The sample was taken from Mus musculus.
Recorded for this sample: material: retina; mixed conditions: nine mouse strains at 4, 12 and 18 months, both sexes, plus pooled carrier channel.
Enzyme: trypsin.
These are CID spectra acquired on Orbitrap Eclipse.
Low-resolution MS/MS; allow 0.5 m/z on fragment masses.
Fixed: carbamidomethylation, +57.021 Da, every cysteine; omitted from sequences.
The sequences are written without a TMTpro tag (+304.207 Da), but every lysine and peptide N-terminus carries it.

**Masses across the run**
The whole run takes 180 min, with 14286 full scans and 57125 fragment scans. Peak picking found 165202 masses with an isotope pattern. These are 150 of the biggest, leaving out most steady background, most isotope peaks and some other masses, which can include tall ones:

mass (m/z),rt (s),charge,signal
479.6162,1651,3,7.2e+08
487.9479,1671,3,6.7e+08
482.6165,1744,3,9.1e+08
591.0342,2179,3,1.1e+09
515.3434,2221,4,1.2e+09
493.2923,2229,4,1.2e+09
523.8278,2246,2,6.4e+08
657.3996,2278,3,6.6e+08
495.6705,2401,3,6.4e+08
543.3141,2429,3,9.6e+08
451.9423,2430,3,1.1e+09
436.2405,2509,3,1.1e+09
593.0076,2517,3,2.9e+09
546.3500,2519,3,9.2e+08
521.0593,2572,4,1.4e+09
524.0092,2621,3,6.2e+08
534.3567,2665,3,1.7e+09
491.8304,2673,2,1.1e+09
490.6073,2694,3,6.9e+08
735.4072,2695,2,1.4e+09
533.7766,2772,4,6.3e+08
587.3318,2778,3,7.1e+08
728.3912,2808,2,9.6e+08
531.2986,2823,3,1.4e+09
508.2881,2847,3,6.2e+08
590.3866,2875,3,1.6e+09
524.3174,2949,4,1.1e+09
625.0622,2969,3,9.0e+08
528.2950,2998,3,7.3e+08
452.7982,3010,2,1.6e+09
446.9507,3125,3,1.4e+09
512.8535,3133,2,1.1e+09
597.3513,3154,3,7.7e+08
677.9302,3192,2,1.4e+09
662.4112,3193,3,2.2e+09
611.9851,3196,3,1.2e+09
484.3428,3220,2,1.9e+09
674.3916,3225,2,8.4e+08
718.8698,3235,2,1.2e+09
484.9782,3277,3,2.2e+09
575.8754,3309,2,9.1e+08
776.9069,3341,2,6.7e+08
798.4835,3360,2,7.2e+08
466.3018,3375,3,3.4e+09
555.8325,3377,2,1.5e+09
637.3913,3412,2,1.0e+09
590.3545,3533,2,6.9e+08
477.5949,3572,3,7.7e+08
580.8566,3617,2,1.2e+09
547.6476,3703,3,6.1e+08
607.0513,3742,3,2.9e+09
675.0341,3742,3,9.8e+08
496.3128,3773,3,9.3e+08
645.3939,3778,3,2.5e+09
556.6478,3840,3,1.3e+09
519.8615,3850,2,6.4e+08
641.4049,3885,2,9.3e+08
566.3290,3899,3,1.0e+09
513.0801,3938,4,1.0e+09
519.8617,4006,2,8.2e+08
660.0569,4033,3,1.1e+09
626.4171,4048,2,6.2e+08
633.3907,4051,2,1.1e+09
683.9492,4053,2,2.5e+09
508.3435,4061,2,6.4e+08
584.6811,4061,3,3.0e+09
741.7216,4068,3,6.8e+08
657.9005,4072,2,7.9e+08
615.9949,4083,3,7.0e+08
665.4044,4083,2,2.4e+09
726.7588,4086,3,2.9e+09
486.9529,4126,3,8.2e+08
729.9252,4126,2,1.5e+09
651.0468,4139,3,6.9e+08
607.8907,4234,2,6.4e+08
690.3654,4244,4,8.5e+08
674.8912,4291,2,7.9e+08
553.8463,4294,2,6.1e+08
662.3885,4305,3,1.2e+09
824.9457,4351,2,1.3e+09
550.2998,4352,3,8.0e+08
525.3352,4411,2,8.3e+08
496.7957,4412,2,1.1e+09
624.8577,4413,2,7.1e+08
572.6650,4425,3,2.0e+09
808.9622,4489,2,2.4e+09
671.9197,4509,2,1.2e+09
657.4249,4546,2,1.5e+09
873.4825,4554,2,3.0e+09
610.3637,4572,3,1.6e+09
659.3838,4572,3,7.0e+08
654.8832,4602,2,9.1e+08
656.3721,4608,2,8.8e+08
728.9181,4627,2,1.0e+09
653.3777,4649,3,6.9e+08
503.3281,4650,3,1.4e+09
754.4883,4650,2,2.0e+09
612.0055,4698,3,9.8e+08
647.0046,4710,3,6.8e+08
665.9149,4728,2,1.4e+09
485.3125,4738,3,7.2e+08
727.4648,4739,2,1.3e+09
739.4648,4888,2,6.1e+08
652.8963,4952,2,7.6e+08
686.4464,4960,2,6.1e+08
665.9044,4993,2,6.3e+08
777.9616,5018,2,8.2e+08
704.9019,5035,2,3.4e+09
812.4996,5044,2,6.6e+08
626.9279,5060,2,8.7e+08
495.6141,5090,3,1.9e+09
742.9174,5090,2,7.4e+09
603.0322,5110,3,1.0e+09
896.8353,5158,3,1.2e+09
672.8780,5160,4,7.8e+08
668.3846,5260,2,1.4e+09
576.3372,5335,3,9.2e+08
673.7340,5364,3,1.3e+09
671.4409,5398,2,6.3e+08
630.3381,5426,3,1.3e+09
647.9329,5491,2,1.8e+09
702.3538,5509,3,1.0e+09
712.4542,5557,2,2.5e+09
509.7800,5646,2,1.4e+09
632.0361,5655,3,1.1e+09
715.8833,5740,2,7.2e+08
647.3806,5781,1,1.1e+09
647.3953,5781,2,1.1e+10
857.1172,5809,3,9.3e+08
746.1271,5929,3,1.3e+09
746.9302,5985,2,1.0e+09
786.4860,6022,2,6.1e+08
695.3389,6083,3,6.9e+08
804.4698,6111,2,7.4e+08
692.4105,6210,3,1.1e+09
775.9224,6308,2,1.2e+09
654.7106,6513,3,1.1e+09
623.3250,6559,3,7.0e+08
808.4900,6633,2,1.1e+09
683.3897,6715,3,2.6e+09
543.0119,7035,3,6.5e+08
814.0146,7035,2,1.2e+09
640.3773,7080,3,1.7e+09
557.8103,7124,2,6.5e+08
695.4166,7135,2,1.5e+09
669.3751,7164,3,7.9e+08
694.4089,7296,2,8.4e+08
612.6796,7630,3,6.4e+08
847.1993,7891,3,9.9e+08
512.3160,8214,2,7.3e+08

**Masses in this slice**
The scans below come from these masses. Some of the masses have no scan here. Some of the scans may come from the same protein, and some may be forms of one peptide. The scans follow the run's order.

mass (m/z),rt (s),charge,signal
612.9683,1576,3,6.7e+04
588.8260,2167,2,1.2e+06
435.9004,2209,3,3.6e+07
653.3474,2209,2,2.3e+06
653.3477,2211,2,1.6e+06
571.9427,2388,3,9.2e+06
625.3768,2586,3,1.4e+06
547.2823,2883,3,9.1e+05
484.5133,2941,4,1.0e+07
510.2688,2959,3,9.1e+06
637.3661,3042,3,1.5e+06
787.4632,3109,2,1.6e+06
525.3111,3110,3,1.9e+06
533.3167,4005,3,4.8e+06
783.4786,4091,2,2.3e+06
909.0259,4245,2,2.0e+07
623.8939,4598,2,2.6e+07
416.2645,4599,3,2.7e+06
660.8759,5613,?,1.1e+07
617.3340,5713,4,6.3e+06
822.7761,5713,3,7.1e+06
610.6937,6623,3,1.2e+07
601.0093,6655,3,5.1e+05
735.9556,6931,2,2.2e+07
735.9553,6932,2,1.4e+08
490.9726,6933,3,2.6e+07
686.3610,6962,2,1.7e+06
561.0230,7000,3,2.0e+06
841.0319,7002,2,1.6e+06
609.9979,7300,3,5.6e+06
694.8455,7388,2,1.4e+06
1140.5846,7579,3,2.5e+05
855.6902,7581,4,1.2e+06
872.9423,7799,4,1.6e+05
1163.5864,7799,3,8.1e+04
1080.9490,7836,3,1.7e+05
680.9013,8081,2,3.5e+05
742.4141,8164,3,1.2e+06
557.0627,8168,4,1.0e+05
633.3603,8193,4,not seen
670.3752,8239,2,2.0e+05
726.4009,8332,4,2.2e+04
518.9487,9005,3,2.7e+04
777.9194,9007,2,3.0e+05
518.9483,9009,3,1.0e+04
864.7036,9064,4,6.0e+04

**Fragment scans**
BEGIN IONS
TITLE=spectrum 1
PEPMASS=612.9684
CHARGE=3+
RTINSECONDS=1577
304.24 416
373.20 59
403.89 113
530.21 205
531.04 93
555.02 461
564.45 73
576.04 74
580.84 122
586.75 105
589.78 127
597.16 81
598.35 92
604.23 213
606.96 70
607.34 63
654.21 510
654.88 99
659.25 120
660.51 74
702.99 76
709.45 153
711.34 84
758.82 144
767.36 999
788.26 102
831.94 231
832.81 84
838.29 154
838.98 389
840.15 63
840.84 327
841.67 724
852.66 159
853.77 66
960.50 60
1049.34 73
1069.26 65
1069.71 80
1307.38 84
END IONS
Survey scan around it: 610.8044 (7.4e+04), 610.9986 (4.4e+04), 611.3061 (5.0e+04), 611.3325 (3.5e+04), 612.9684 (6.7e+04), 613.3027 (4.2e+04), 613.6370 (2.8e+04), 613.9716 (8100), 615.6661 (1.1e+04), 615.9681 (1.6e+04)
Candidates, best first:
- DRTEATAEEPEER - 99%
Protein: Nuclear receptor corepressor 1 (Ncor1, Q60974)
Marked peaks:
* 304.24 = y2
* 403.89 = b4^2+
* 530.21 = y4
* 531.04 = y4 isotope
* 580.84 = y10^2+ or b8-18^2+
* 589.78 = b8^2+
* 606.96 = p-18^3+
* 654.21 = b9^2+
* 659.25 = y5
* 702.99 = b10^2+
* 709.45 = y12^2+
* 758.82 = b11-17^2+ or b11-18^2+
* 767.36 = b11^2+
* 788.26 = y6
* 831.94 = b12^2+

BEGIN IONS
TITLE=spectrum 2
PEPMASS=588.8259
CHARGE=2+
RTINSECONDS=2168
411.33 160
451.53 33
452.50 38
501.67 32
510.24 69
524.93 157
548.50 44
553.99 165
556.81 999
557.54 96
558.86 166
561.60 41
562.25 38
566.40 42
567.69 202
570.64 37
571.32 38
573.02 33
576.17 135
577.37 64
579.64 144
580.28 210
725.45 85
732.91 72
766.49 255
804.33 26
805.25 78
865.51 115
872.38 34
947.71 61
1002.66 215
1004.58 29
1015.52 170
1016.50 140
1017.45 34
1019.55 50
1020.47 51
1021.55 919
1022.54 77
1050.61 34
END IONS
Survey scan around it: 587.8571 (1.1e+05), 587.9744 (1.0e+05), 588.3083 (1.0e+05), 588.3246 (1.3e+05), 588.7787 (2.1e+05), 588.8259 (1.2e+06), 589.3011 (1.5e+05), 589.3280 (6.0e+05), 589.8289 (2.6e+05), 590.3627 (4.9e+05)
Candidates, best first:
- FNAEVHR - 90%
Protein: Large ribosomal subunit protein uL18 (Rpl5, P47962)
Marked peaks:
* 411.33 = y3
* 452.50 = b1
* 548.50 = b2-18
* 566.40 = b2
* 579.64 = p-18^2+
* 725.45 = y6
* 766.49 = b4
* 865.51 = b5
* 1002.66 = b6

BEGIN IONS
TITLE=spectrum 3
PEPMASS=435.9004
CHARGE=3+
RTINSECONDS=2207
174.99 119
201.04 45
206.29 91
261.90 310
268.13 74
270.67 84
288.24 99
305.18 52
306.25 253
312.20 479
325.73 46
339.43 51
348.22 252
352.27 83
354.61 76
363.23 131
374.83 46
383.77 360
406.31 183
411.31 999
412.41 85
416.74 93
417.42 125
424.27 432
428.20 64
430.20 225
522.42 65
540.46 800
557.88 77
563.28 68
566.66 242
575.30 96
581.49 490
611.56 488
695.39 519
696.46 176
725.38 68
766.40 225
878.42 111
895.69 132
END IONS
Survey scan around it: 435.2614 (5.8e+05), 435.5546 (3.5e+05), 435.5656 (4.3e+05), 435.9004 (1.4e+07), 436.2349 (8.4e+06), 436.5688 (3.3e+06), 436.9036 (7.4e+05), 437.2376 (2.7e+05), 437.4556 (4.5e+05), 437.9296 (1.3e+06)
Relative to scan 2, this peptide measures about 129.04 Da heavier. Shared peaks include scan 2's y3 and y6. Moved by the same mass: scan 2's b1 to 581.49 (b2 here), b2 to 695.39 (b3 here), b4 to 895.69 (b5 here).
Candidates, best first:
- EFNAEVHR - 99%
Protein: Large ribosomal subunit protein uL18 (Rpl5, P47962)
Marked peaks:
* 174.99 = y1 or y4-18^3+
* 206.29 = y3^2+
* 270.67 = y4^2+
* 306.25 = y5^2+
* 312.20 = y2
* 348.22 = b3^2+
* 363.23 = y6^2+
* 374.83 = b4-18^2+
* 383.77 = b4^2+
* 406.31 = a1
* 411.31 = y3
* 412.41 = y3 isotope
* 430.20 = p-18^3+
* 522.42 = y4-18
* 540.46 = y4
* 563.28 = b2-18
* 566.66 = b7^2+
* 581.49 = b2
* 611.56 = y5
* 695.39 = b3
* 696.46 = b3 isotope
* 725.38 = y6
* 766.40 = b4
* 895.69 = b5

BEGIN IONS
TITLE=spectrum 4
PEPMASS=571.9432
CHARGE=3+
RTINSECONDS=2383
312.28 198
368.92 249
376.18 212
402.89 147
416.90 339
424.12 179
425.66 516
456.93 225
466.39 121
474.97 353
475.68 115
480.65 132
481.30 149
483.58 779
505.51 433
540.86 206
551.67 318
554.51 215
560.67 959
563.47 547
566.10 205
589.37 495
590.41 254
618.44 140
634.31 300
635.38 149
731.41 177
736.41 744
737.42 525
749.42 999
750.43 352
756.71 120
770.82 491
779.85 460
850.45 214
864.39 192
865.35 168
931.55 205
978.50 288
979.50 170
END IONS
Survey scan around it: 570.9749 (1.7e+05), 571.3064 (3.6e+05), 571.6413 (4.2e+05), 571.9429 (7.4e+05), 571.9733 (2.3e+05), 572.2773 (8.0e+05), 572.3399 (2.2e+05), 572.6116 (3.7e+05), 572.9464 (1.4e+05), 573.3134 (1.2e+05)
Candidates, best first:
- AEEDTQFNYHR - 99%
Protein: Structural maintenance of chromosomes protein 1A (Smc1a, Q9CU62)
Marked peaks:
* 312.28 = y2
* 368.92 = y5^2+
* 376.18 = b1
* 416.90 = b5-18^2+
* 425.66 = b5^2+
* 483.58 = y7^2+
* 540.86 = y8^2+
* 554.51 = b7-18^2+
* 563.47 = b7^2+
* 566.10 = p-18^3+
* 589.37 = y4
* 590.41 = y4 isotope
* 634.31 = b3
* 635.38 = b3 isotope
* 731.41 = b4-18
* 736.41 = y5
* 749.42 = b4
* 750.43 = b4 isotope
* 770.82 = b10^2+
* 850.45 = b5
* 864.39 = y6
* 978.50 = b6
* 979.50 = b6 isotope

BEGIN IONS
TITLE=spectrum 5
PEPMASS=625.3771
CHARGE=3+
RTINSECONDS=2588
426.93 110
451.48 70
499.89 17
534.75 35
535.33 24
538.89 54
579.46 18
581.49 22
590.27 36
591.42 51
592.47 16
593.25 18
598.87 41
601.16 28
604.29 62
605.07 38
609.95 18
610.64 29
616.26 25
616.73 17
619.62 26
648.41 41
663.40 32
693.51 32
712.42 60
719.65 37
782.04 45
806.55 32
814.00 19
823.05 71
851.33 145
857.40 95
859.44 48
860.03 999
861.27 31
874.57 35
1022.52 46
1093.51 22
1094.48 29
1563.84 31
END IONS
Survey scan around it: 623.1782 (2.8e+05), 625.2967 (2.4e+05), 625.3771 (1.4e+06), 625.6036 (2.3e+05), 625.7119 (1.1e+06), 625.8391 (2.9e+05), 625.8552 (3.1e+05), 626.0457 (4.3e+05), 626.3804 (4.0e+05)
Candidates, best first:
- KDSELNQK - 90%
Protein: Structural maintenance of chromosomes protein 1A (Smc1a, Q9CU62)
Marked peaks:
* 426.93 = b2^2+
* 451.48 = y1
* 534.75 = b4^2+
* 579.46 = y2
* 591.42 = b5^2+
* 619.62 = p-18^3+
* 648.41 = b6^2+
* 693.51 = y3
* 712.42 = b7^2+
* 806.55 = y4
* 1022.52 = y6

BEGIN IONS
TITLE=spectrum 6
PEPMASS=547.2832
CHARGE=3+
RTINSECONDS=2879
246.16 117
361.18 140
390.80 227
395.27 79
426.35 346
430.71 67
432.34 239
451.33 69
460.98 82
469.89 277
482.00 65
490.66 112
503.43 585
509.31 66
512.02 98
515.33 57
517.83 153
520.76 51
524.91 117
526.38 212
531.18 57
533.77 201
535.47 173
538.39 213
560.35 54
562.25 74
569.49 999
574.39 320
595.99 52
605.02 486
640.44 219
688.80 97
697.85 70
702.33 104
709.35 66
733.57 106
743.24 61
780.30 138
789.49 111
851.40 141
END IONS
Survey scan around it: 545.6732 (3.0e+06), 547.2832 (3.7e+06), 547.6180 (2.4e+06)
Candidates, best first:
- QEFAASQAAADAR - 99%
Protein: Mitochondrial import inner membrane translocase subunit TIM16 (Pam16, Q9CQV1)
Marked peaks:
* 246.16 = y2
* 361.18 = y3
* 395.27 = y8^2+
* 426.35 = b5^2+
* 430.71 = y9^2+
* 432.34 = y4
* 460.98 = b6-18^2+
* 469.89 = b6^2+
* 503.43 = y5
* 524.91 = b7-18^2+
* 533.77 = b7^2+
* 560.35 = b8-18^2+
* 562.25 = b2
* 569.49 = b8^2+
* 574.39 = y6
* 605.02 = b9^2+
* 640.44 = b10^2+
* 688.80 = b11-18^2+
* 697.85 = b11^2+
* 702.33 = y7
* 709.35 = b3
* 733.57 = b12^2+
* 780.30 = b4
* 789.49 = y8
* 851.40 = b5

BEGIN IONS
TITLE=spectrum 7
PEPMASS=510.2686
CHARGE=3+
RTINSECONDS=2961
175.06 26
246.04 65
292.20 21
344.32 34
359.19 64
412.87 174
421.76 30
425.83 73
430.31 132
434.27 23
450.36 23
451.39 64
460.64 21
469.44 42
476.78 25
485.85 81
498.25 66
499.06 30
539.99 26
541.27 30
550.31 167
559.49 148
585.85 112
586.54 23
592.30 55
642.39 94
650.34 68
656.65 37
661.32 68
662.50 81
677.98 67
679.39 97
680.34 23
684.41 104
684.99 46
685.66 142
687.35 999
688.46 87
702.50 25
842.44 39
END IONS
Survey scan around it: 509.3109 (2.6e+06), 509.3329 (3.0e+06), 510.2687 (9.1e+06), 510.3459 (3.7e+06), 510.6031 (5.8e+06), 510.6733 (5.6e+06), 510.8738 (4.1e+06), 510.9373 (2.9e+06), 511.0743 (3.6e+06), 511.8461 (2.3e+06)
Candidates, best first:
- ESASYQEALAR - 99%
Protein: Glial fibrillary acidic protein (Gfap, P03995)
Marked peaks:
* 175.06 = y1
* 344.32 = y6^2+
* 359.19 = y3
* 412.87 = b5-18^2+
* 421.76 = b5^2+
* 425.83 = y7^2+
* 430.31 = y4
* 434.27 = b1
* 469.44 = y8^2+
* 476.78 = b6-18^2+
* 485.85 = b6^2+
* 550.31 = b7^2+
* 559.49 = y5
* 585.85 = b8^2+
* 592.30 = b3
* 642.39 = b9^2+
* 661.32 = b4-18
* 677.98 = b10^2+
* 679.39 = b4
* 680.34 = b4 isotope
* 687.35 = y6
* 688.46 = y6 isotope
* 842.44 = b5

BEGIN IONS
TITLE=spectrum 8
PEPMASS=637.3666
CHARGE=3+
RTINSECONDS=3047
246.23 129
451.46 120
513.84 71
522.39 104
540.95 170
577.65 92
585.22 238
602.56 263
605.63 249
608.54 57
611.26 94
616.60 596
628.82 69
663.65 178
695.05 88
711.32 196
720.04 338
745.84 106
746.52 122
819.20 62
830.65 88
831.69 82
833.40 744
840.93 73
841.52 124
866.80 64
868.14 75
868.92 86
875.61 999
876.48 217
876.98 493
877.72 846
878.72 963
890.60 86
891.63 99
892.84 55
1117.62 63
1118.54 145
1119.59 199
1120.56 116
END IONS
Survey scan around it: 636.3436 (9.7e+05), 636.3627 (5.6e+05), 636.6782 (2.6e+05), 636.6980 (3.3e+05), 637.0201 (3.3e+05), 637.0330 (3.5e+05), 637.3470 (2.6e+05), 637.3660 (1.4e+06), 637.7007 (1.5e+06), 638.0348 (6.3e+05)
Candidates, best first:
- DKVEASSLPEAR - 95%
Protein: La-related protein 7 (Larp7, Q05CL8)
Marked peaks:
* 246.23 = y2
* 540.95 = b4^2+
* 585.22 = y5
* 663.65 = b7^2+
* 711.32 = b8-18^2+ or b8-17^2+
* 720.04 = b8^2+
* 745.84 = y11^2+
* 830.65 = y8
* 833.40 = b10^2+
* 868.92 = b11^2+

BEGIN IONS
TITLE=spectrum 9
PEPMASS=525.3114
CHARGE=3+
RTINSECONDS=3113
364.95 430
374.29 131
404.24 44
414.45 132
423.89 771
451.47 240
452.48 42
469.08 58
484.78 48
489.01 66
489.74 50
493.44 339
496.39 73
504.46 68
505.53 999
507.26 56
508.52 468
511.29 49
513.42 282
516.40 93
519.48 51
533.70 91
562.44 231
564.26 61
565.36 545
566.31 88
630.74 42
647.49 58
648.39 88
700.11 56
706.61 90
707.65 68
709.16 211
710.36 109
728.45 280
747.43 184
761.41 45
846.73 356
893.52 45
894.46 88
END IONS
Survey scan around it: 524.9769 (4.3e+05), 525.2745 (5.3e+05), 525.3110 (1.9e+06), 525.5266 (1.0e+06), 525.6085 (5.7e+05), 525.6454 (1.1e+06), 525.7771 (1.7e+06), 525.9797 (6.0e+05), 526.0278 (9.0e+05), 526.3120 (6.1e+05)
Candidates, best first:
- QGGTVVYGGK - 99%
Protein: Alpha-aminoadipic semialdehyde dehydrogenase (Aldh7a1, Q9DBF1)
Marked peaks:
* 364.95 = y4^2+
* 374.29 = b5^2+
* 414.45 = y5^2+
* 423.89 = b6^2+
* 451.47 = y1
* 452.48 = y1 isotope
* 496.39 = b7-18^2+
* 505.53 = b7^2+
* 508.52 = y2
* 533.70 = b8^2+ or y8-18^2+
* 562.44 = b9^2+ or y9-18^2+
* 565.36 = y3
* 566.31 = y3 isotope
* 648.39 = b4
* 728.45 = y4
* 747.43 = b5

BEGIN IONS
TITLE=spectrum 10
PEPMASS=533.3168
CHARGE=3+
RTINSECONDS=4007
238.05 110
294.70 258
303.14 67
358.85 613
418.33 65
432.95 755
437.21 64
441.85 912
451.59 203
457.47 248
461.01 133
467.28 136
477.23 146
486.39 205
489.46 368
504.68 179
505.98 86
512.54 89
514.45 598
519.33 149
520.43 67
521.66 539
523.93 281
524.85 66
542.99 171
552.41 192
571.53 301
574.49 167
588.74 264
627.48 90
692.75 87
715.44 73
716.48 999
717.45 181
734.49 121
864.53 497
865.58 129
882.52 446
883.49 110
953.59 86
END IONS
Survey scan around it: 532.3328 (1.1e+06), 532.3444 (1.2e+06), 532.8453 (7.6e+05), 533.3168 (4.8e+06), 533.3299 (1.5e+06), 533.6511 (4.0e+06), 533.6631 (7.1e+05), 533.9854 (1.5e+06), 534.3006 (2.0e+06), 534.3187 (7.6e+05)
Candidates, best first:
- IAVQPGTLGPQGR - 99%
Protein: Collagen alpha-2(IV) chain (Col4a2, P08122)
Marked peaks:
* 418.33 = b1
* 441.85 = y9^2+
* 457.47 = y4
* 486.39 = b7^2+
* 489.46 = b2
* 505.98 = y10^2+
* 514.45 = y5
* 542.99 = b8^2+
* 571.53 = b9^2+
* 627.48 = y6
* 716.48 = b4
* 717.45 = b4 isotope
* 882.52 = y9
* 883.49 = y9 isotope

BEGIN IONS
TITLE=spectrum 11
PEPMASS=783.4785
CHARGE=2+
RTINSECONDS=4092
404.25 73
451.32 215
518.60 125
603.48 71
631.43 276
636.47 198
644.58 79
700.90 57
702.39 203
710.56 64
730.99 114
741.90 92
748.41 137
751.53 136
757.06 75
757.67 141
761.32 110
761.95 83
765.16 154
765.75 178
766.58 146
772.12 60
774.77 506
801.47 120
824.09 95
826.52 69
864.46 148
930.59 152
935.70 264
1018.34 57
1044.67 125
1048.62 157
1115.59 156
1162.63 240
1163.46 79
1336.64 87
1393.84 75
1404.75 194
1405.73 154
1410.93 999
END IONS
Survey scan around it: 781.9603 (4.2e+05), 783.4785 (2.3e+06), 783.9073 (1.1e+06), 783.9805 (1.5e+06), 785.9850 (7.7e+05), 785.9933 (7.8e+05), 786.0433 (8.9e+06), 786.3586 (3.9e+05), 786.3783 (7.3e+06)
Candidates, best first:
- VNLAVENAK - 99%
Protein: 4-trimethylaminobutyraldehyde dehydrogenase (Aldh9a1, Q9JLJ2)
Marked peaks:
* 404.25 = b1
* 451.32 = y1
* 603.48 = a3
* 631.43 = b3
* 636.47 = y3
* 702.39 = b4
* 748.41 = y4-17
* 774.77 = p-18^2+
* 801.47 = b5
* 864.46 = y5
* 930.59 = b6
* 935.70 = y6
* 1044.67 = b7
* 1048.62 = y7
* 1115.59 = b8
* 1162.63 = y8
* 1163.46 = y8 isotope

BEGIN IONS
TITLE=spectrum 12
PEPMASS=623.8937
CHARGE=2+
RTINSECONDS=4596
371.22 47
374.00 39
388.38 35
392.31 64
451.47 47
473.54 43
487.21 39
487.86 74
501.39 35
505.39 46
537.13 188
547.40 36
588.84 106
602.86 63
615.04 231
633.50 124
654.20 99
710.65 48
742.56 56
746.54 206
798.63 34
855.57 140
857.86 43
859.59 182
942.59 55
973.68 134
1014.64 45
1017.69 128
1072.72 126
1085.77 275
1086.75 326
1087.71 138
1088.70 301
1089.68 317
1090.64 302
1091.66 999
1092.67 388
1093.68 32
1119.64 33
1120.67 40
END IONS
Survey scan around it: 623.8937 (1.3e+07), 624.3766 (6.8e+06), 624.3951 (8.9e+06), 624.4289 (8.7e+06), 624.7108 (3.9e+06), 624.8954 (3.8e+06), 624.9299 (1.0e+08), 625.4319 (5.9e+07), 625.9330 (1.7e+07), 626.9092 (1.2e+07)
Candidates, best first:
- SLQLINVR - 99%
Protein: Interphotoreceptor matrix proteoglycan 2 (Impg2, Q80XH2)
Marked peaks:
* 371.22 = y3-17
* 388.38 = y3
* 392.31 = b1
* 501.39 = y4
* 505.39 = b2
* 615.04 = p-18^2+
* 633.50 = b3
* 742.56 = y6
* 746.54 = b4
* 855.57 = y7
* 859.59 = b5
* 973.68 = b6
* 1072.72 = b7

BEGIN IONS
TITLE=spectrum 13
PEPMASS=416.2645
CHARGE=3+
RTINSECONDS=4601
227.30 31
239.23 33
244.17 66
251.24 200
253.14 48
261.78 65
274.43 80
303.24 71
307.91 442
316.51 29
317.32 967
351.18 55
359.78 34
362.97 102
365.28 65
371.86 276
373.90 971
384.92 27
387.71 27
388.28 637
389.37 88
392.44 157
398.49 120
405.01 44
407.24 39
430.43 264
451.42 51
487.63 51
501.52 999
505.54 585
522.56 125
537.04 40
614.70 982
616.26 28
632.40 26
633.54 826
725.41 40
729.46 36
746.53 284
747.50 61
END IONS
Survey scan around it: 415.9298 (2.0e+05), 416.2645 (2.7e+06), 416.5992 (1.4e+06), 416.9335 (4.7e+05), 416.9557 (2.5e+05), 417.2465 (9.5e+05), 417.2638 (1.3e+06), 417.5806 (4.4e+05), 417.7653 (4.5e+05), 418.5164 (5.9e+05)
The same neutral mass as scan 12, in a different charge state and at about the same time. Shared peaks include scan 12's b1, b2, b3, b4, y3 and y4.
Candidates, best first:
- SLQLINVR - 99%
Protein: Interphotoreceptor matrix proteoglycan 2 (Impg2, Q80XH2)
Marked peaks:
* 251.24 = y4^2+
* 274.43 = y2
* 307.91 = y5^2+
* 371.86 = y6^2+
* 373.90 = b4^2+
* 388.28 = y3
* 389.37 = y3 isotope
* 392.44 = b1
* 430.43 = b5^2+
* 501.52 = y4
* 505.54 = b2
* 537.04 = b7^2+
* 614.70 = y5
* 633.54 = b3
* 746.53 = b4
* 747.50 = b4 isotope

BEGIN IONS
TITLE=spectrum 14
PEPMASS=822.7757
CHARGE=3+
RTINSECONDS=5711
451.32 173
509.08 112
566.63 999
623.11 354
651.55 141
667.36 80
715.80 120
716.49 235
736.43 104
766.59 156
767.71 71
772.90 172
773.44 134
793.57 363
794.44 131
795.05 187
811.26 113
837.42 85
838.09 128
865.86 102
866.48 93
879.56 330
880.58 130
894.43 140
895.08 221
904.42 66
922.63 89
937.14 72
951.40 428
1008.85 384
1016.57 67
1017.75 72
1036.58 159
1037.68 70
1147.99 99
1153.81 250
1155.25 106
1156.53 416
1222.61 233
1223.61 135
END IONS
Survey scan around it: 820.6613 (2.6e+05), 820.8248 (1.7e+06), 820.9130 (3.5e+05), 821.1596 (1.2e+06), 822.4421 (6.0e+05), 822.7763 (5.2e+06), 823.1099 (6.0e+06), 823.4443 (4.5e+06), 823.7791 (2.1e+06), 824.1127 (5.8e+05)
Candidates, best first:
- FSQVLHDIGENEGGIDK - 99%
Protein: 1,4-alpha-glucan-branching enzyme (Gbe1, Q9D6Y9)
Marked peaks:
* 451.32 = y1
* 509.08 = b6^2+
* 566.63 = b7^2+
* 623.11 = b8^2+
* 651.55 = b9^2+
* 667.36 = b3
* 715.80 = b10^2+
* 736.43 = y4
* 766.59 = b4
* 767.71 = b4 isotope
* 772.90 = b11^2+
* 793.57 = y5
* 837.42 = b12^2+
* 865.86 = b13^2+
* 879.56 = b5
* 880.58 = b5 isotope
* 894.43 = b14^2+
* 904.42 = y6-18
* 922.63 = y6
* 951.40 = b15^2+
* 1008.85 = b16^2+
* 1016.57 = b6
* 1036.58 = y7
* 1037.68 = y7 isotope
* 1222.61 = y9
* 1223.61 = y9 isotope

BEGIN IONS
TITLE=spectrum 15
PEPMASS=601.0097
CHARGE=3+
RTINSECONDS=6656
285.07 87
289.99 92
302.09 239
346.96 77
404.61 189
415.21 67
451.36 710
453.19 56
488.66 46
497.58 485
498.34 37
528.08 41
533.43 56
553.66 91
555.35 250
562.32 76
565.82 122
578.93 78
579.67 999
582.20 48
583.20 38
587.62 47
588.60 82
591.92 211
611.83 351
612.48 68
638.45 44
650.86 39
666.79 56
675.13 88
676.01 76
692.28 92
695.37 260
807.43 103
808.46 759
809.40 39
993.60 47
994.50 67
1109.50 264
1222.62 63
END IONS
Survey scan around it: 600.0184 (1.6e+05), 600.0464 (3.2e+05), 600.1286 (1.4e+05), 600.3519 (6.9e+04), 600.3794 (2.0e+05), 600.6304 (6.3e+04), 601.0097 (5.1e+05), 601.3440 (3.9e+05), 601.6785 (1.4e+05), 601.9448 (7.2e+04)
Candidates, best first:
- N(deam)GAFIWDIQK - 95%
Protein: WD repeat domain 17 (Wdr17, E9Q271)
Marked peaks:
* 404.61 = b5^2+
* 451.36 = y1
* 497.58 = y5^2+ or b6^2+
* 553.66 = y6^2+
* 555.35 = b7^2+
* 562.32 = y2-17
* 611.83 = b8^2+
* 666.79 = b9-18^2+
* 692.28 = y3
* 695.37 = b4
* 807.43 = y4
* 808.46 = b5
* 809.40 = b5 isotope
* 993.60 = y5
* 994.50 = b6
* 1109.50 = b7
* 1222.62 = b8

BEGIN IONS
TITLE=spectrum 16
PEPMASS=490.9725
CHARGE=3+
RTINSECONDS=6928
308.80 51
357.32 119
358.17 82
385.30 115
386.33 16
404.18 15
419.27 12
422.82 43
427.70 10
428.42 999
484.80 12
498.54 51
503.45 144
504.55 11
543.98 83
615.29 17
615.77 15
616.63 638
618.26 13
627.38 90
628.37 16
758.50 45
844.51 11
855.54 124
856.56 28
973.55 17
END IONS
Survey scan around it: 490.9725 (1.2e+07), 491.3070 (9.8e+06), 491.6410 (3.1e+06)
Candidates, best first:
- VVLPMELPIR - 99%
Protein: Cytochrome c oxidase subunit 2 (Mtco2, P00405)
Marked peaks:
* 308.80 = b3^2+
* 357.32 = b4^2+
* 385.30 = y3
* 386.33 = y3 isotope
* 422.82 = b5^2+
* 428.42 = y7^2+
* 498.54 = y4
* 503.45 = b2
* 504.55 = b2 isotope
* 543.98 = b7^2+
* 616.63 = b3
* 627.38 = y5
* 628.37 = y5 isotope
* 758.50 = y6
* 855.54 = y7
* 856.56 = y7 isotope

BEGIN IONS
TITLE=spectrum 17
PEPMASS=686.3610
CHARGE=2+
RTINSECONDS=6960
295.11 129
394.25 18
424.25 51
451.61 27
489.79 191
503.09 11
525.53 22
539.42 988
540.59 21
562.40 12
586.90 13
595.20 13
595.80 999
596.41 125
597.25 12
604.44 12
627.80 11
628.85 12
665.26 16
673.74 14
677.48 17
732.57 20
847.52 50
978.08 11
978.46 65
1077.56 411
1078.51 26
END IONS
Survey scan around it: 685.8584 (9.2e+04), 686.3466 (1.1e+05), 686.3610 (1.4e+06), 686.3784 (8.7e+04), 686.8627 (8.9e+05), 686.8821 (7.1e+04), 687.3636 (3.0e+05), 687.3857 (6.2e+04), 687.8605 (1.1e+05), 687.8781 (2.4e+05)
Candidates, best first: unknown

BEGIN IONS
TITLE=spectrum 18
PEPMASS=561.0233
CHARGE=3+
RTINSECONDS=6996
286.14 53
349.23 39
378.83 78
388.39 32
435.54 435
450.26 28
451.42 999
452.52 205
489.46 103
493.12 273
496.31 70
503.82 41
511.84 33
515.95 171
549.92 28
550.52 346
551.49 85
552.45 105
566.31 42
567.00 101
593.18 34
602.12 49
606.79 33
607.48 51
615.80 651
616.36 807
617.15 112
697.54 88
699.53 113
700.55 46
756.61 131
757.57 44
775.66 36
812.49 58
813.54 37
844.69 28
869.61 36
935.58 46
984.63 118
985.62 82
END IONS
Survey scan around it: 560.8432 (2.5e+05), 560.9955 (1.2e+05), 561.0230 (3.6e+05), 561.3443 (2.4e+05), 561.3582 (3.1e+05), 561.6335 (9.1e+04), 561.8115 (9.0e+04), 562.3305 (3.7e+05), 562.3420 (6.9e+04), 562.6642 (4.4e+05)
Candidates, best first:
- ALPIGIDFVK - 99%
Protein: WD repeat domain 17 (Wdr17, E9Q271)
Marked peaks:
* 378.83 = b5^2+
* 435.54 = b6^2+
* 451.42 = y1
* 452.52 = y1 isotope
* 489.46 = b2
* 493.12 = b7^2+
* 550.52 = y2
* 551.49 = y2 isotope
* 616.36 = b9^2+
* 697.54 = y3
* 699.53 = b4
* 700.55 = b4 isotope
* 756.61 = b5
* 757.57 = b5 isotope
* 812.49 = y4
* 813.54 = y4 isotope
* 869.61 = b6
* 984.63 = b7
* 985.62 = b7 isotope

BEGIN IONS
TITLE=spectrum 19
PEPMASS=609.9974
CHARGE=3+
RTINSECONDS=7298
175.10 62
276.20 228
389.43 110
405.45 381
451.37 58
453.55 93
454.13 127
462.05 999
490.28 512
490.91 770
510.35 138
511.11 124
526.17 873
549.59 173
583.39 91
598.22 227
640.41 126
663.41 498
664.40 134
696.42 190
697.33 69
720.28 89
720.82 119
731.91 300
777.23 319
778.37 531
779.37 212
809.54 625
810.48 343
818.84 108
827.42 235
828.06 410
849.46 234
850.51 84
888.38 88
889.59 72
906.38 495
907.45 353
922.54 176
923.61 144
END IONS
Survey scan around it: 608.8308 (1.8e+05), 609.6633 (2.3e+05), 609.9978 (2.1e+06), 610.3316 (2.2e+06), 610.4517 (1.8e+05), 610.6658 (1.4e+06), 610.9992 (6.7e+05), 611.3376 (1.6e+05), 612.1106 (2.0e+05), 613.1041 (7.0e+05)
Candidates, best first:
- MLFLLGADGGCITR - 99%
Protein: NADH-ubiquinone oxidoreductase 75 kDa subunit, mitochondrial (Ndufs1, Q91VD9)
Marked peaks:
* 175.10 = y1
* 276.20 = y2
* 405.45 = b4^2+
* 454.13 = y9^2+
* 510.35 = y10^2+
* 526.17 = b7^2+
* 583.39 = b8^2+
* 640.41 = y12^2+ or b10^2+
* 663.41 = y6
* 664.40 = y6 isotope
* 696.42 = b3
* 697.33 = b3 isotope
* 720.82 = b11^2+
* 777.23 = b12^2+
* 778.37 = y7
* 779.37 = y7 isotope
* 809.54 = b4
* 810.48 = b4 isotope
* 827.42 = b13^2+
* 849.46 = y8
* 850.51 = y8 isotope
* 906.38 = y9
* 907.45 = y9 isotope
* 922.54 = b5

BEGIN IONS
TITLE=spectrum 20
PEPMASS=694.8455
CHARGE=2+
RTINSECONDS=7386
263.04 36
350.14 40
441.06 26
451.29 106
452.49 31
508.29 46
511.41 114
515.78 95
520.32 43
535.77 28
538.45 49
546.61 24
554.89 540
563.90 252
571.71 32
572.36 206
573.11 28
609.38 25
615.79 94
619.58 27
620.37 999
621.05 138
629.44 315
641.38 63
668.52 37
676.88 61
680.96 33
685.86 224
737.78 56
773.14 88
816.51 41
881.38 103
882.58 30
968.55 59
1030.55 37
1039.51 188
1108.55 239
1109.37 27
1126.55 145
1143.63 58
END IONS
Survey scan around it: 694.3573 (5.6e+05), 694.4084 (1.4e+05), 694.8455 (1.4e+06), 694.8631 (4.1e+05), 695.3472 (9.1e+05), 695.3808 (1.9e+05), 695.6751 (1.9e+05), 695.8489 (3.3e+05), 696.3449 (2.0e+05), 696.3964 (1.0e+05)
Candidates, best first:
- FENWSASMI - 99%
Protein: Cytochrome c oxidase subunit 2 (Mtco2, P00405)
Marked peaks:
* 263.04 = y2
* 350.14 = y3
* 508.29 = y5
* 685.86 = p-18^2+
* 881.38 = b4
* 882.58 = b4 isotope
* 968.55 = b5
* 1039.51 = b6
* 1108.55 = b7-18
* 1109.37 = b7-18 isotope
* 1126.55 = b7

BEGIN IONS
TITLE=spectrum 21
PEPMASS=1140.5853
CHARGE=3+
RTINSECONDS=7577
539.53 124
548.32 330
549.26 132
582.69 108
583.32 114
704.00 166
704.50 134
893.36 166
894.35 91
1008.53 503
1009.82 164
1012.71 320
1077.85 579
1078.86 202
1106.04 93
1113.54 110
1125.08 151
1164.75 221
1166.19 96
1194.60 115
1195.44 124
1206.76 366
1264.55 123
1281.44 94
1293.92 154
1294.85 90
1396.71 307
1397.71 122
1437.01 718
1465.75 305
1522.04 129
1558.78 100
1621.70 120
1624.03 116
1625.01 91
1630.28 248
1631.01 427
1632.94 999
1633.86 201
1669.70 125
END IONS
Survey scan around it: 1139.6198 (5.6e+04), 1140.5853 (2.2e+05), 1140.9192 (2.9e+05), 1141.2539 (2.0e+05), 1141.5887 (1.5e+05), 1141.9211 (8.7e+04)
Candidates, best first:
- WSWEDWSDCLTQDLESPKPK - 99%
Protein: Nuclear cap-binding protein subunit 1 (Ncbp1, Q3UYV9)
Marked peaks:
* 539.53 = y4^2+
* 548.32 = y2
* 549.26 = y2 isotope
* 704.00 = y7^2+
* 893.36 = b4
* 894.35 = b4 isotope
* 1008.53 = b5
* 1012.71 = y12^2+
* 1077.85 = y4
* 1078.86 = y4 isotope
* 1113.54 = y14^2+
* 1164.75 = y5
* 1194.60 = b6
* 1206.76 = y15^2+
* 1264.55 = y16^2+
* 1281.44 = b7
* 1293.92 = y6
* 1294.85 = y6 isotope
* 1396.71 = b8
* 1397.71 = b8 isotope
* 1437.01 = b18^2+
* 1522.04 = y8
* 1632.94 = y9-17
* 1633.86 = y9-17 isotope
* 1669.70 = b10

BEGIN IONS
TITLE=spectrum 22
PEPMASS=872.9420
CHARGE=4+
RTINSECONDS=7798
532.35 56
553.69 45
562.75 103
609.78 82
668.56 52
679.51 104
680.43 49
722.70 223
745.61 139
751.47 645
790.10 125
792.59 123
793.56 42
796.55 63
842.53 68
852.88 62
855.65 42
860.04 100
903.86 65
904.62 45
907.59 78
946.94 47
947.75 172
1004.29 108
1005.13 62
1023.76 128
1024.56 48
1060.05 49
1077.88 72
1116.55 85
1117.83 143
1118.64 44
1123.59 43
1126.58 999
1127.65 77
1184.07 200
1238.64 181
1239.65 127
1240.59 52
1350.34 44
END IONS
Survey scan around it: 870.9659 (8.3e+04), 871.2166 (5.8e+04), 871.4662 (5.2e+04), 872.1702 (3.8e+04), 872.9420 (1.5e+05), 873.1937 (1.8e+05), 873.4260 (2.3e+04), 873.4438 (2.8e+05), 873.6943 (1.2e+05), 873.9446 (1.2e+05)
Candidates, best first:
- VQFLDDTDPFNSTNFPEPSRPPLFTFR - 99%
Protein: FH1/FH2 domain-containing protein 3 (Fhod3, Q76LL6)
Marked peaks:
* 532.35 = b2
* 609.78 = y10^2+
* 679.51 = b3
* 680.43 = b3 isotope
* 722.70 = y12^2+
* 751.47 = y19^3+
* 792.59 = b4
* 793.56 = b4 isotope
* 852.88 = y14^2+
* 903.86 = y15^2+
* 907.59 = b5
* 946.94 = y16^2+
* 1004.29 = y17^2+
* 1023.76 = b15^2+
* 1077.88 = y18^2+
* 1123.59 = b7
* 1184.07 = y20^2+
* 1238.64 = b8
* 1239.65 = b8 isotope

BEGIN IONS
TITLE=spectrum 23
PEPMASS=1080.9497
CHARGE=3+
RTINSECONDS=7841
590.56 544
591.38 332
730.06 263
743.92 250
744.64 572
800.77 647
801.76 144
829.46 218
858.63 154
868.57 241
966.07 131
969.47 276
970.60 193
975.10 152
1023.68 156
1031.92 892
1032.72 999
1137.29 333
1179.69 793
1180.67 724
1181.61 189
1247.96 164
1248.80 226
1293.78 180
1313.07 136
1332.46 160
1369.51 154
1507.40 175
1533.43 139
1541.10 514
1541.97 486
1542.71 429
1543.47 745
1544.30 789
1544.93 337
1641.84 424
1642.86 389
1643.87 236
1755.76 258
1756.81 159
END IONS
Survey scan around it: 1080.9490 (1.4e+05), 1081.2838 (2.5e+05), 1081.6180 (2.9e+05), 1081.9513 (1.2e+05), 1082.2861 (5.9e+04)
Candidates, best first:
- SLIEKPPILGGSFNPITGTMLSGFR - 90%
Protein: Mediator of RNA polymerase II transcription subunit 19 (Med19, Q8C1S0)
Marked peaks:
* 743.92 = b8^2+
* 800.77 = b9^2+
* 829.46 = b10^2+
* 868.57 = y8
* 966.07 = b13-17^2+ or b13-18^2+
* 969.47 = y9
* 970.60 = y9 isotope
* 1031.92 = b14^2+ or y20^2+
* 1179.69 = y11
* 1180.67 = y11 isotope
* 1247.96 = y21^2+
* 1248.80 = a6
* 1293.78 = y12
* 1641.84 = y16
* 1642.86 = y16 isotope

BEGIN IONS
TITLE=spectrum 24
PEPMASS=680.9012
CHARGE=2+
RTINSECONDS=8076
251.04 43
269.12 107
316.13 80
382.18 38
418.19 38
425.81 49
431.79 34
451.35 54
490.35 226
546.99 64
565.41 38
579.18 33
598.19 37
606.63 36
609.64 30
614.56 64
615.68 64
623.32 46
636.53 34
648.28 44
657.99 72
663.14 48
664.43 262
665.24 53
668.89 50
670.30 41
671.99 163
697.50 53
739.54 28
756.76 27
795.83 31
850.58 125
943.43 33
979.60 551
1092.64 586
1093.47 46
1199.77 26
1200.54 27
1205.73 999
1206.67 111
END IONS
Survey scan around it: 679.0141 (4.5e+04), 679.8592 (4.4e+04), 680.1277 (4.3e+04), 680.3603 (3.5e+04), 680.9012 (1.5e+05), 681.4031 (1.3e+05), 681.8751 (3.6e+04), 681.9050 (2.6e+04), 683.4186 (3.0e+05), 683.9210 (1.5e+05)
Candidates, best first:
- LFVWEILH - 99%
Protein: Nuclear cap-binding protein subunit 1 (Ncbp1, Q3UYV9)
Marked peaks:
* 269.12 = y2
* 382.18 = y3
* 418.19 = b1
* 565.41 = b2
* 636.53 = a3
* 664.43 = b3
* 665.24 = b3 isotope
* 671.99 = p-18^2+
* 697.50 = y5
* 850.58 = b4
* 943.43 = y7
* 979.60 = b5
* 1092.64 = b6
* 1093.47 = b6 isotope
* 1205.73 = b7
* 1206.67 = b7 isotope

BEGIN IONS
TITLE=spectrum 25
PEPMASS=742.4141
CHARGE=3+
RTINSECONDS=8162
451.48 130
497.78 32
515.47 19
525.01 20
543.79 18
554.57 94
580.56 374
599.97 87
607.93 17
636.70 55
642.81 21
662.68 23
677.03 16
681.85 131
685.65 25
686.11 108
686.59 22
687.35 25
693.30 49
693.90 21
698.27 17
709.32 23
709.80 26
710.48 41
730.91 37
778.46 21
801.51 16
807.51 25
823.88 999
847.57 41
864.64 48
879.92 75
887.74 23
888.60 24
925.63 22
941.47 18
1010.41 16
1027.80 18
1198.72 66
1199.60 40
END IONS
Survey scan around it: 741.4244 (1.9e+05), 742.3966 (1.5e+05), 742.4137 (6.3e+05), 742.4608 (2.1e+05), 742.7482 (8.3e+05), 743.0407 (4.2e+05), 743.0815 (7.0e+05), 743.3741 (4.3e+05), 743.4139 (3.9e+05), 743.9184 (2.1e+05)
Candidates, best first:
- VFNLFCLYGNIEK - 99%
Protein: Heterogeneous nuclear ribonucleoprotein L-like (Hnrnpll, Q921F4)
Marked peaks:
* 451.48 = y1
* 580.56 = y2
* 599.97 = b7^2+
* 681.85 = b8^2+
* 778.46 = b4
* 807.51 = y4
* 823.88 = b11^2+
* 847.57 = y5-17
* 864.64 = y5
* 925.63 = b5
* 1198.72 = b7
* 1199.60 = b7 isotope

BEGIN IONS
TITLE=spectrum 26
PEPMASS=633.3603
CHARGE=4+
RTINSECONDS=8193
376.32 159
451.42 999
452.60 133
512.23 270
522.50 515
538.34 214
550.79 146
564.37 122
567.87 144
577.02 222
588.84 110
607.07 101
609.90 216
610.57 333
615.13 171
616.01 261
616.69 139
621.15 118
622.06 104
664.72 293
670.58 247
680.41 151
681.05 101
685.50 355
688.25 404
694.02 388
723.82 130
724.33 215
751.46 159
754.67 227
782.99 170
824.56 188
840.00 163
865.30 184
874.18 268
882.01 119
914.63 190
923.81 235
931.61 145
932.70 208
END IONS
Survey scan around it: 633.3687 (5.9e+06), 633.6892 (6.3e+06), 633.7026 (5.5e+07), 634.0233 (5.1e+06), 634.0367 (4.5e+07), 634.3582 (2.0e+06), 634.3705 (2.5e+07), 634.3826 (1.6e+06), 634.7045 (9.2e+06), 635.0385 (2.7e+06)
Candidates, best first:
- FWITNGPDADILVVYAK - 99%
Protein: Isovaleryl-CoA dehydrogenase, mitochondrial (Ivd, Q9JHI5)
Marked peaks:
* 451.42 = y1
* 452.60 = y1 isotope
* 522.50 = y2
* 610.57 = a2
* 685.50 = y3
* 751.46 = b3
* 754.67 = y11^2+
* 782.99 = y12^2+
* 824.56 = b12^2+ or a4
* 840.00 = y13^2+
* 874.18 = b13^2+
* 923.81 = b14^2+

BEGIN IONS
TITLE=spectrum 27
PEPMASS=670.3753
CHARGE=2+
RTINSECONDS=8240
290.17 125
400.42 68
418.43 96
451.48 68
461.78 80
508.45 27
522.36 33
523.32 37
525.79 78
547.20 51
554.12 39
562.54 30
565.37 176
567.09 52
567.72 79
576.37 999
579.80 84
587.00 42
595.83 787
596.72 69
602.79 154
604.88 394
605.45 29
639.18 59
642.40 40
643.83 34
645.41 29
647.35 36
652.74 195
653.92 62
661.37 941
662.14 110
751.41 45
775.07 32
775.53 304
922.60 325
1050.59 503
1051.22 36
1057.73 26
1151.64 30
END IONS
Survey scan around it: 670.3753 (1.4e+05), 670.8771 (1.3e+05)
Candidates, best first:
- LDEIFQTGL - 99%
Protein: Heterogeneous nuclear ribonucleoprotein Q (Hnrnpr, Q8VHM5)
Marked peaks:
* 290.17 = y3
* 400.42 = y4-18
* 418.43 = b1 or y4
* 565.37 = y5
* 661.37 = p-18^2+
* 775.53 = b4
* 922.60 = y8 or b5
* 1050.59 = b6
* 1151.64 = b7

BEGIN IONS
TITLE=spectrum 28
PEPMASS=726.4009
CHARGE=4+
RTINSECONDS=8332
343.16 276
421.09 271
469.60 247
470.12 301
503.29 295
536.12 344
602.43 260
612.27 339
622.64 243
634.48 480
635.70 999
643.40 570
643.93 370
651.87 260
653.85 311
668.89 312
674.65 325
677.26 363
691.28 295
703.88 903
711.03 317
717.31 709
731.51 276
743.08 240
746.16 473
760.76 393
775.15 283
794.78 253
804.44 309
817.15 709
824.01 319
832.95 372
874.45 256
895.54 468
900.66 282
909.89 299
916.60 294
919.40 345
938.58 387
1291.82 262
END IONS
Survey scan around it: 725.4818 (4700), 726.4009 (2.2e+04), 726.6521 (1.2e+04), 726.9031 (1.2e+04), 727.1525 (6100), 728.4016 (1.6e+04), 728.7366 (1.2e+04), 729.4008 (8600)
Candidates, best first:
- FGIICMEDLIHEIYTVGKR - 90%
Protein: Large ribosomal subunit protein uL30 (Rpl7, P14148)
Marked peaks:
* 469.60 = y9^3+
* 622.64 = b3
* 703.88 = y9^2+
* 760.76 = y10^2+
* 817.15 = y11^2+
* 874.45 = y12^2+
* 895.54 = b5
* 938.58 = b13^2+

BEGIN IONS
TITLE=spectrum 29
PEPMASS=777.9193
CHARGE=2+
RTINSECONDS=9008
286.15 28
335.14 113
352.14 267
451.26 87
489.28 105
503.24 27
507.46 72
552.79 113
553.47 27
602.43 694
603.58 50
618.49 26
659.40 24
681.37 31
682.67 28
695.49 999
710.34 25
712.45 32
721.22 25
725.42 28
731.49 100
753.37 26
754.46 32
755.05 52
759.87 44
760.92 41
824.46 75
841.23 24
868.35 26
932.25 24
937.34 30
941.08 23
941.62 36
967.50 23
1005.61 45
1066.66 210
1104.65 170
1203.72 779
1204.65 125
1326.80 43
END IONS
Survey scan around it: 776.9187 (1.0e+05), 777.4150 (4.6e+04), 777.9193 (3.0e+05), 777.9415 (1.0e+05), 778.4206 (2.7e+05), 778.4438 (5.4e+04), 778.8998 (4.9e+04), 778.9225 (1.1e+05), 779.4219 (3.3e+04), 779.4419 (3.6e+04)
Candidates, best first:
- IEALGGCVVWF - 98%
Protein: Protein phosphatase 1E (Ppm1e, Q80TL0)
Marked peaks:
* 335.14 = y2-17
* 352.14 = y2
* 451.26 = y3
* 618.49 = b3
* 710.34 = y5
* 731.49 = b4
* 824.46 = y7
* 937.34 = y8
* 1005.61 = b7
* 1104.65 = b8
* 1203.72 = b9
* 1204.65 = b9 isotope

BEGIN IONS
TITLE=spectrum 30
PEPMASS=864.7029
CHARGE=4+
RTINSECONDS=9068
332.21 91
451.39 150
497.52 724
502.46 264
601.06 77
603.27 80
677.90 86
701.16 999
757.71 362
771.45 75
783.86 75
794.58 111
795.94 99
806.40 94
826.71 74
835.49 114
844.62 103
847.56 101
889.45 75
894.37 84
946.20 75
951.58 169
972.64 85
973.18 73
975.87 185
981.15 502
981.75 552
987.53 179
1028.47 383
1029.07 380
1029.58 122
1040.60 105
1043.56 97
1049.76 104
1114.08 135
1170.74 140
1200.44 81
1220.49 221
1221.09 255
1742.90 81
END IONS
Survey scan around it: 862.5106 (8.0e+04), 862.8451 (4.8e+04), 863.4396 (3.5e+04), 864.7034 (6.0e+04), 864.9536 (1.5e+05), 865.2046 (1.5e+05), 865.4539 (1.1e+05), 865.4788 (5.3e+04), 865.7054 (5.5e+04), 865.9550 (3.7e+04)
Candidates, best first:
- MFMSELSGNVIDICPVGALTSKPYAF - 60%
Protein: NADH-ubiquinone oxidoreductase 75 kDa subunit, mitochondrial (Ndufs1, Q91VD9), if the peptide is right
Marked peaks:
* 497.52 = y4
* 701.16 = b10^2+
* 757.71 = b11^2+
* 951.58 = b14^2+
* 1028.47 = y16^2+
* 1040.60 = b16-18^2+
* 1043.56 = b6
* 1049.76 = b16^2+
* 1221.09 = b20^2+

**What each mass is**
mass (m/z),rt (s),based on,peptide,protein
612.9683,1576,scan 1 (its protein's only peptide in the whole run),DRTEATAEEPEER,Ncor1 (rests on one peptide)
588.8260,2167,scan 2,FNAEVHR,Rpl5
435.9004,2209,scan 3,EFNAEVHR,Rpl5
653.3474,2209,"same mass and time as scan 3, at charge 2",EFNAEVHR,Rpl5
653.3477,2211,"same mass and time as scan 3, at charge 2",EFNAEVHR,Rpl5
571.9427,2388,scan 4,AEEDTQFNYHR,Smc1a
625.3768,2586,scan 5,KDSELNQK,Smc1a
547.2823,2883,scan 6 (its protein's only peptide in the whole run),QEFAASQAAADAR,Pam16 (rests on one peptide)
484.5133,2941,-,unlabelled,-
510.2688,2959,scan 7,ESASYQEALAR,Gfap
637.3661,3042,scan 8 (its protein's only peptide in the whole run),DKVEASSLPEAR,Larp7 (rests on one peptide)
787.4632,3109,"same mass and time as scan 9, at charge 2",QGGTVVYGGK,Aldh7a1
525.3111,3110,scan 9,QGGTVVYGGK,Aldh7a1
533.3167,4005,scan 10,IAVQPGTLGPQGR,Col4a2
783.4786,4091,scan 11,VNLAVENAK,Aldh9a1
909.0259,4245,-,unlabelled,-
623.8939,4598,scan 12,SLQLINVR,Impg2
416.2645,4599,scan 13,SLQLINVR,Impg2
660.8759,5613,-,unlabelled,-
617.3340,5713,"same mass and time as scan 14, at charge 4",FSQVLHDIGENEGGIDK,Gbe1
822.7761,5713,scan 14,FSQVLHDIGENEGGIDK,Gbe1
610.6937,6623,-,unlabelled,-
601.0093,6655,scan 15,N(deam)GAFIWDIQK,Wdr17
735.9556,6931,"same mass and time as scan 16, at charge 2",VVLPMELPIR,Mtco2
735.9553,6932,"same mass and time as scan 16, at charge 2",VVLPMELPIR,Mtco2
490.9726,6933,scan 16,VVLPMELPIR,Mtco2
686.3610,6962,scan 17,unlabelled,-
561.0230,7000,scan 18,ALPIGIDFVK,Wdr17
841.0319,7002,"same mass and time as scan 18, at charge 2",ALPIGIDFVK,Wdr17
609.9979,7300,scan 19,MLFLLGADGGCITR,Ndufs1
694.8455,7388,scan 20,FENWSASMI,Mtco2
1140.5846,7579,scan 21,WSWEDWSDCLTQDLESPKPK,Ncbp1
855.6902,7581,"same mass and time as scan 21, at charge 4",WSWEDWSDCLTQDLESPKPK,Ncbp1
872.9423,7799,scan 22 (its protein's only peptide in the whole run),VQFLDDTDPFNSTNFPEPSRPPLFTFR,Fhod3 (rests on one peptide)
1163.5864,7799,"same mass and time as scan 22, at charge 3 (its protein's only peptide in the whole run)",VQFLDDTDPFNSTNFPEPSRPPLFTFR,Fhod3 (rests on one peptide)
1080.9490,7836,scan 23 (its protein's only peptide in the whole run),SLIEKPPILGGSFNPITGTMLSGFR,Med19 (rests on one peptide)
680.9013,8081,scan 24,LFVWEILH,Ncbp1
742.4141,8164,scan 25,VFNLFCLYGNIEK,Hnrnpll
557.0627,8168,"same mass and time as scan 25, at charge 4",VFNLFCLYGNIEK,Hnrnpll
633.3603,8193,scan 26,FWITNGPDADILVVYAK,Ivd
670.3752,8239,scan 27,LDEIFQTGL,Hnrnpr
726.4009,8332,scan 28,FGIICMEDLIHEIYTVGKR,Rpl7
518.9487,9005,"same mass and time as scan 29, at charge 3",IEALGGCVVWF,Ppm1e
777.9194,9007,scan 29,IEALGGCVVWF,Ppm1e
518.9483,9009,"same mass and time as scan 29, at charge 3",IEALGGCVVWF,Ppm1e
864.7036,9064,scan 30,MFMSELSGNVIDICPVGALTSKPYAF (uncertain),"Ndufs1, if the peptide is right"

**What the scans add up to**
- Scans 2 and 3: 2 peptides of Large ribosomal subunit protein uL18 (Rpl5, P47962). These scans cover residues 189-196 of its 297 residues.
- Scans 4 and 5: 2 peptides of Structural maintenance of chromosomes protein 1A (Smc1a, Q9CU62). These scans cover residues 178-188 and 287-294 of its 1233 residues.
- Scans 15 and 18: 2 peptides of WD repeat domain 17 (Wdr17, E9Q271). These scans cover residues 459-468 and 1111-1120 of its 1322 residues.
- Scans 16 and 20: 2 peptides of Cytochrome c oxidase subunit 2 (Mtco2, P00405). These scans cover residues 142-151 and 219-227 of its 227 residues.
- Scans 21 and 24: 2 peptides of Nuclear cap-binding protein subunit 1 (Ncbp1, Q3UYV9). These scans cover residues 428-447 and 635-642 of its 790 residues.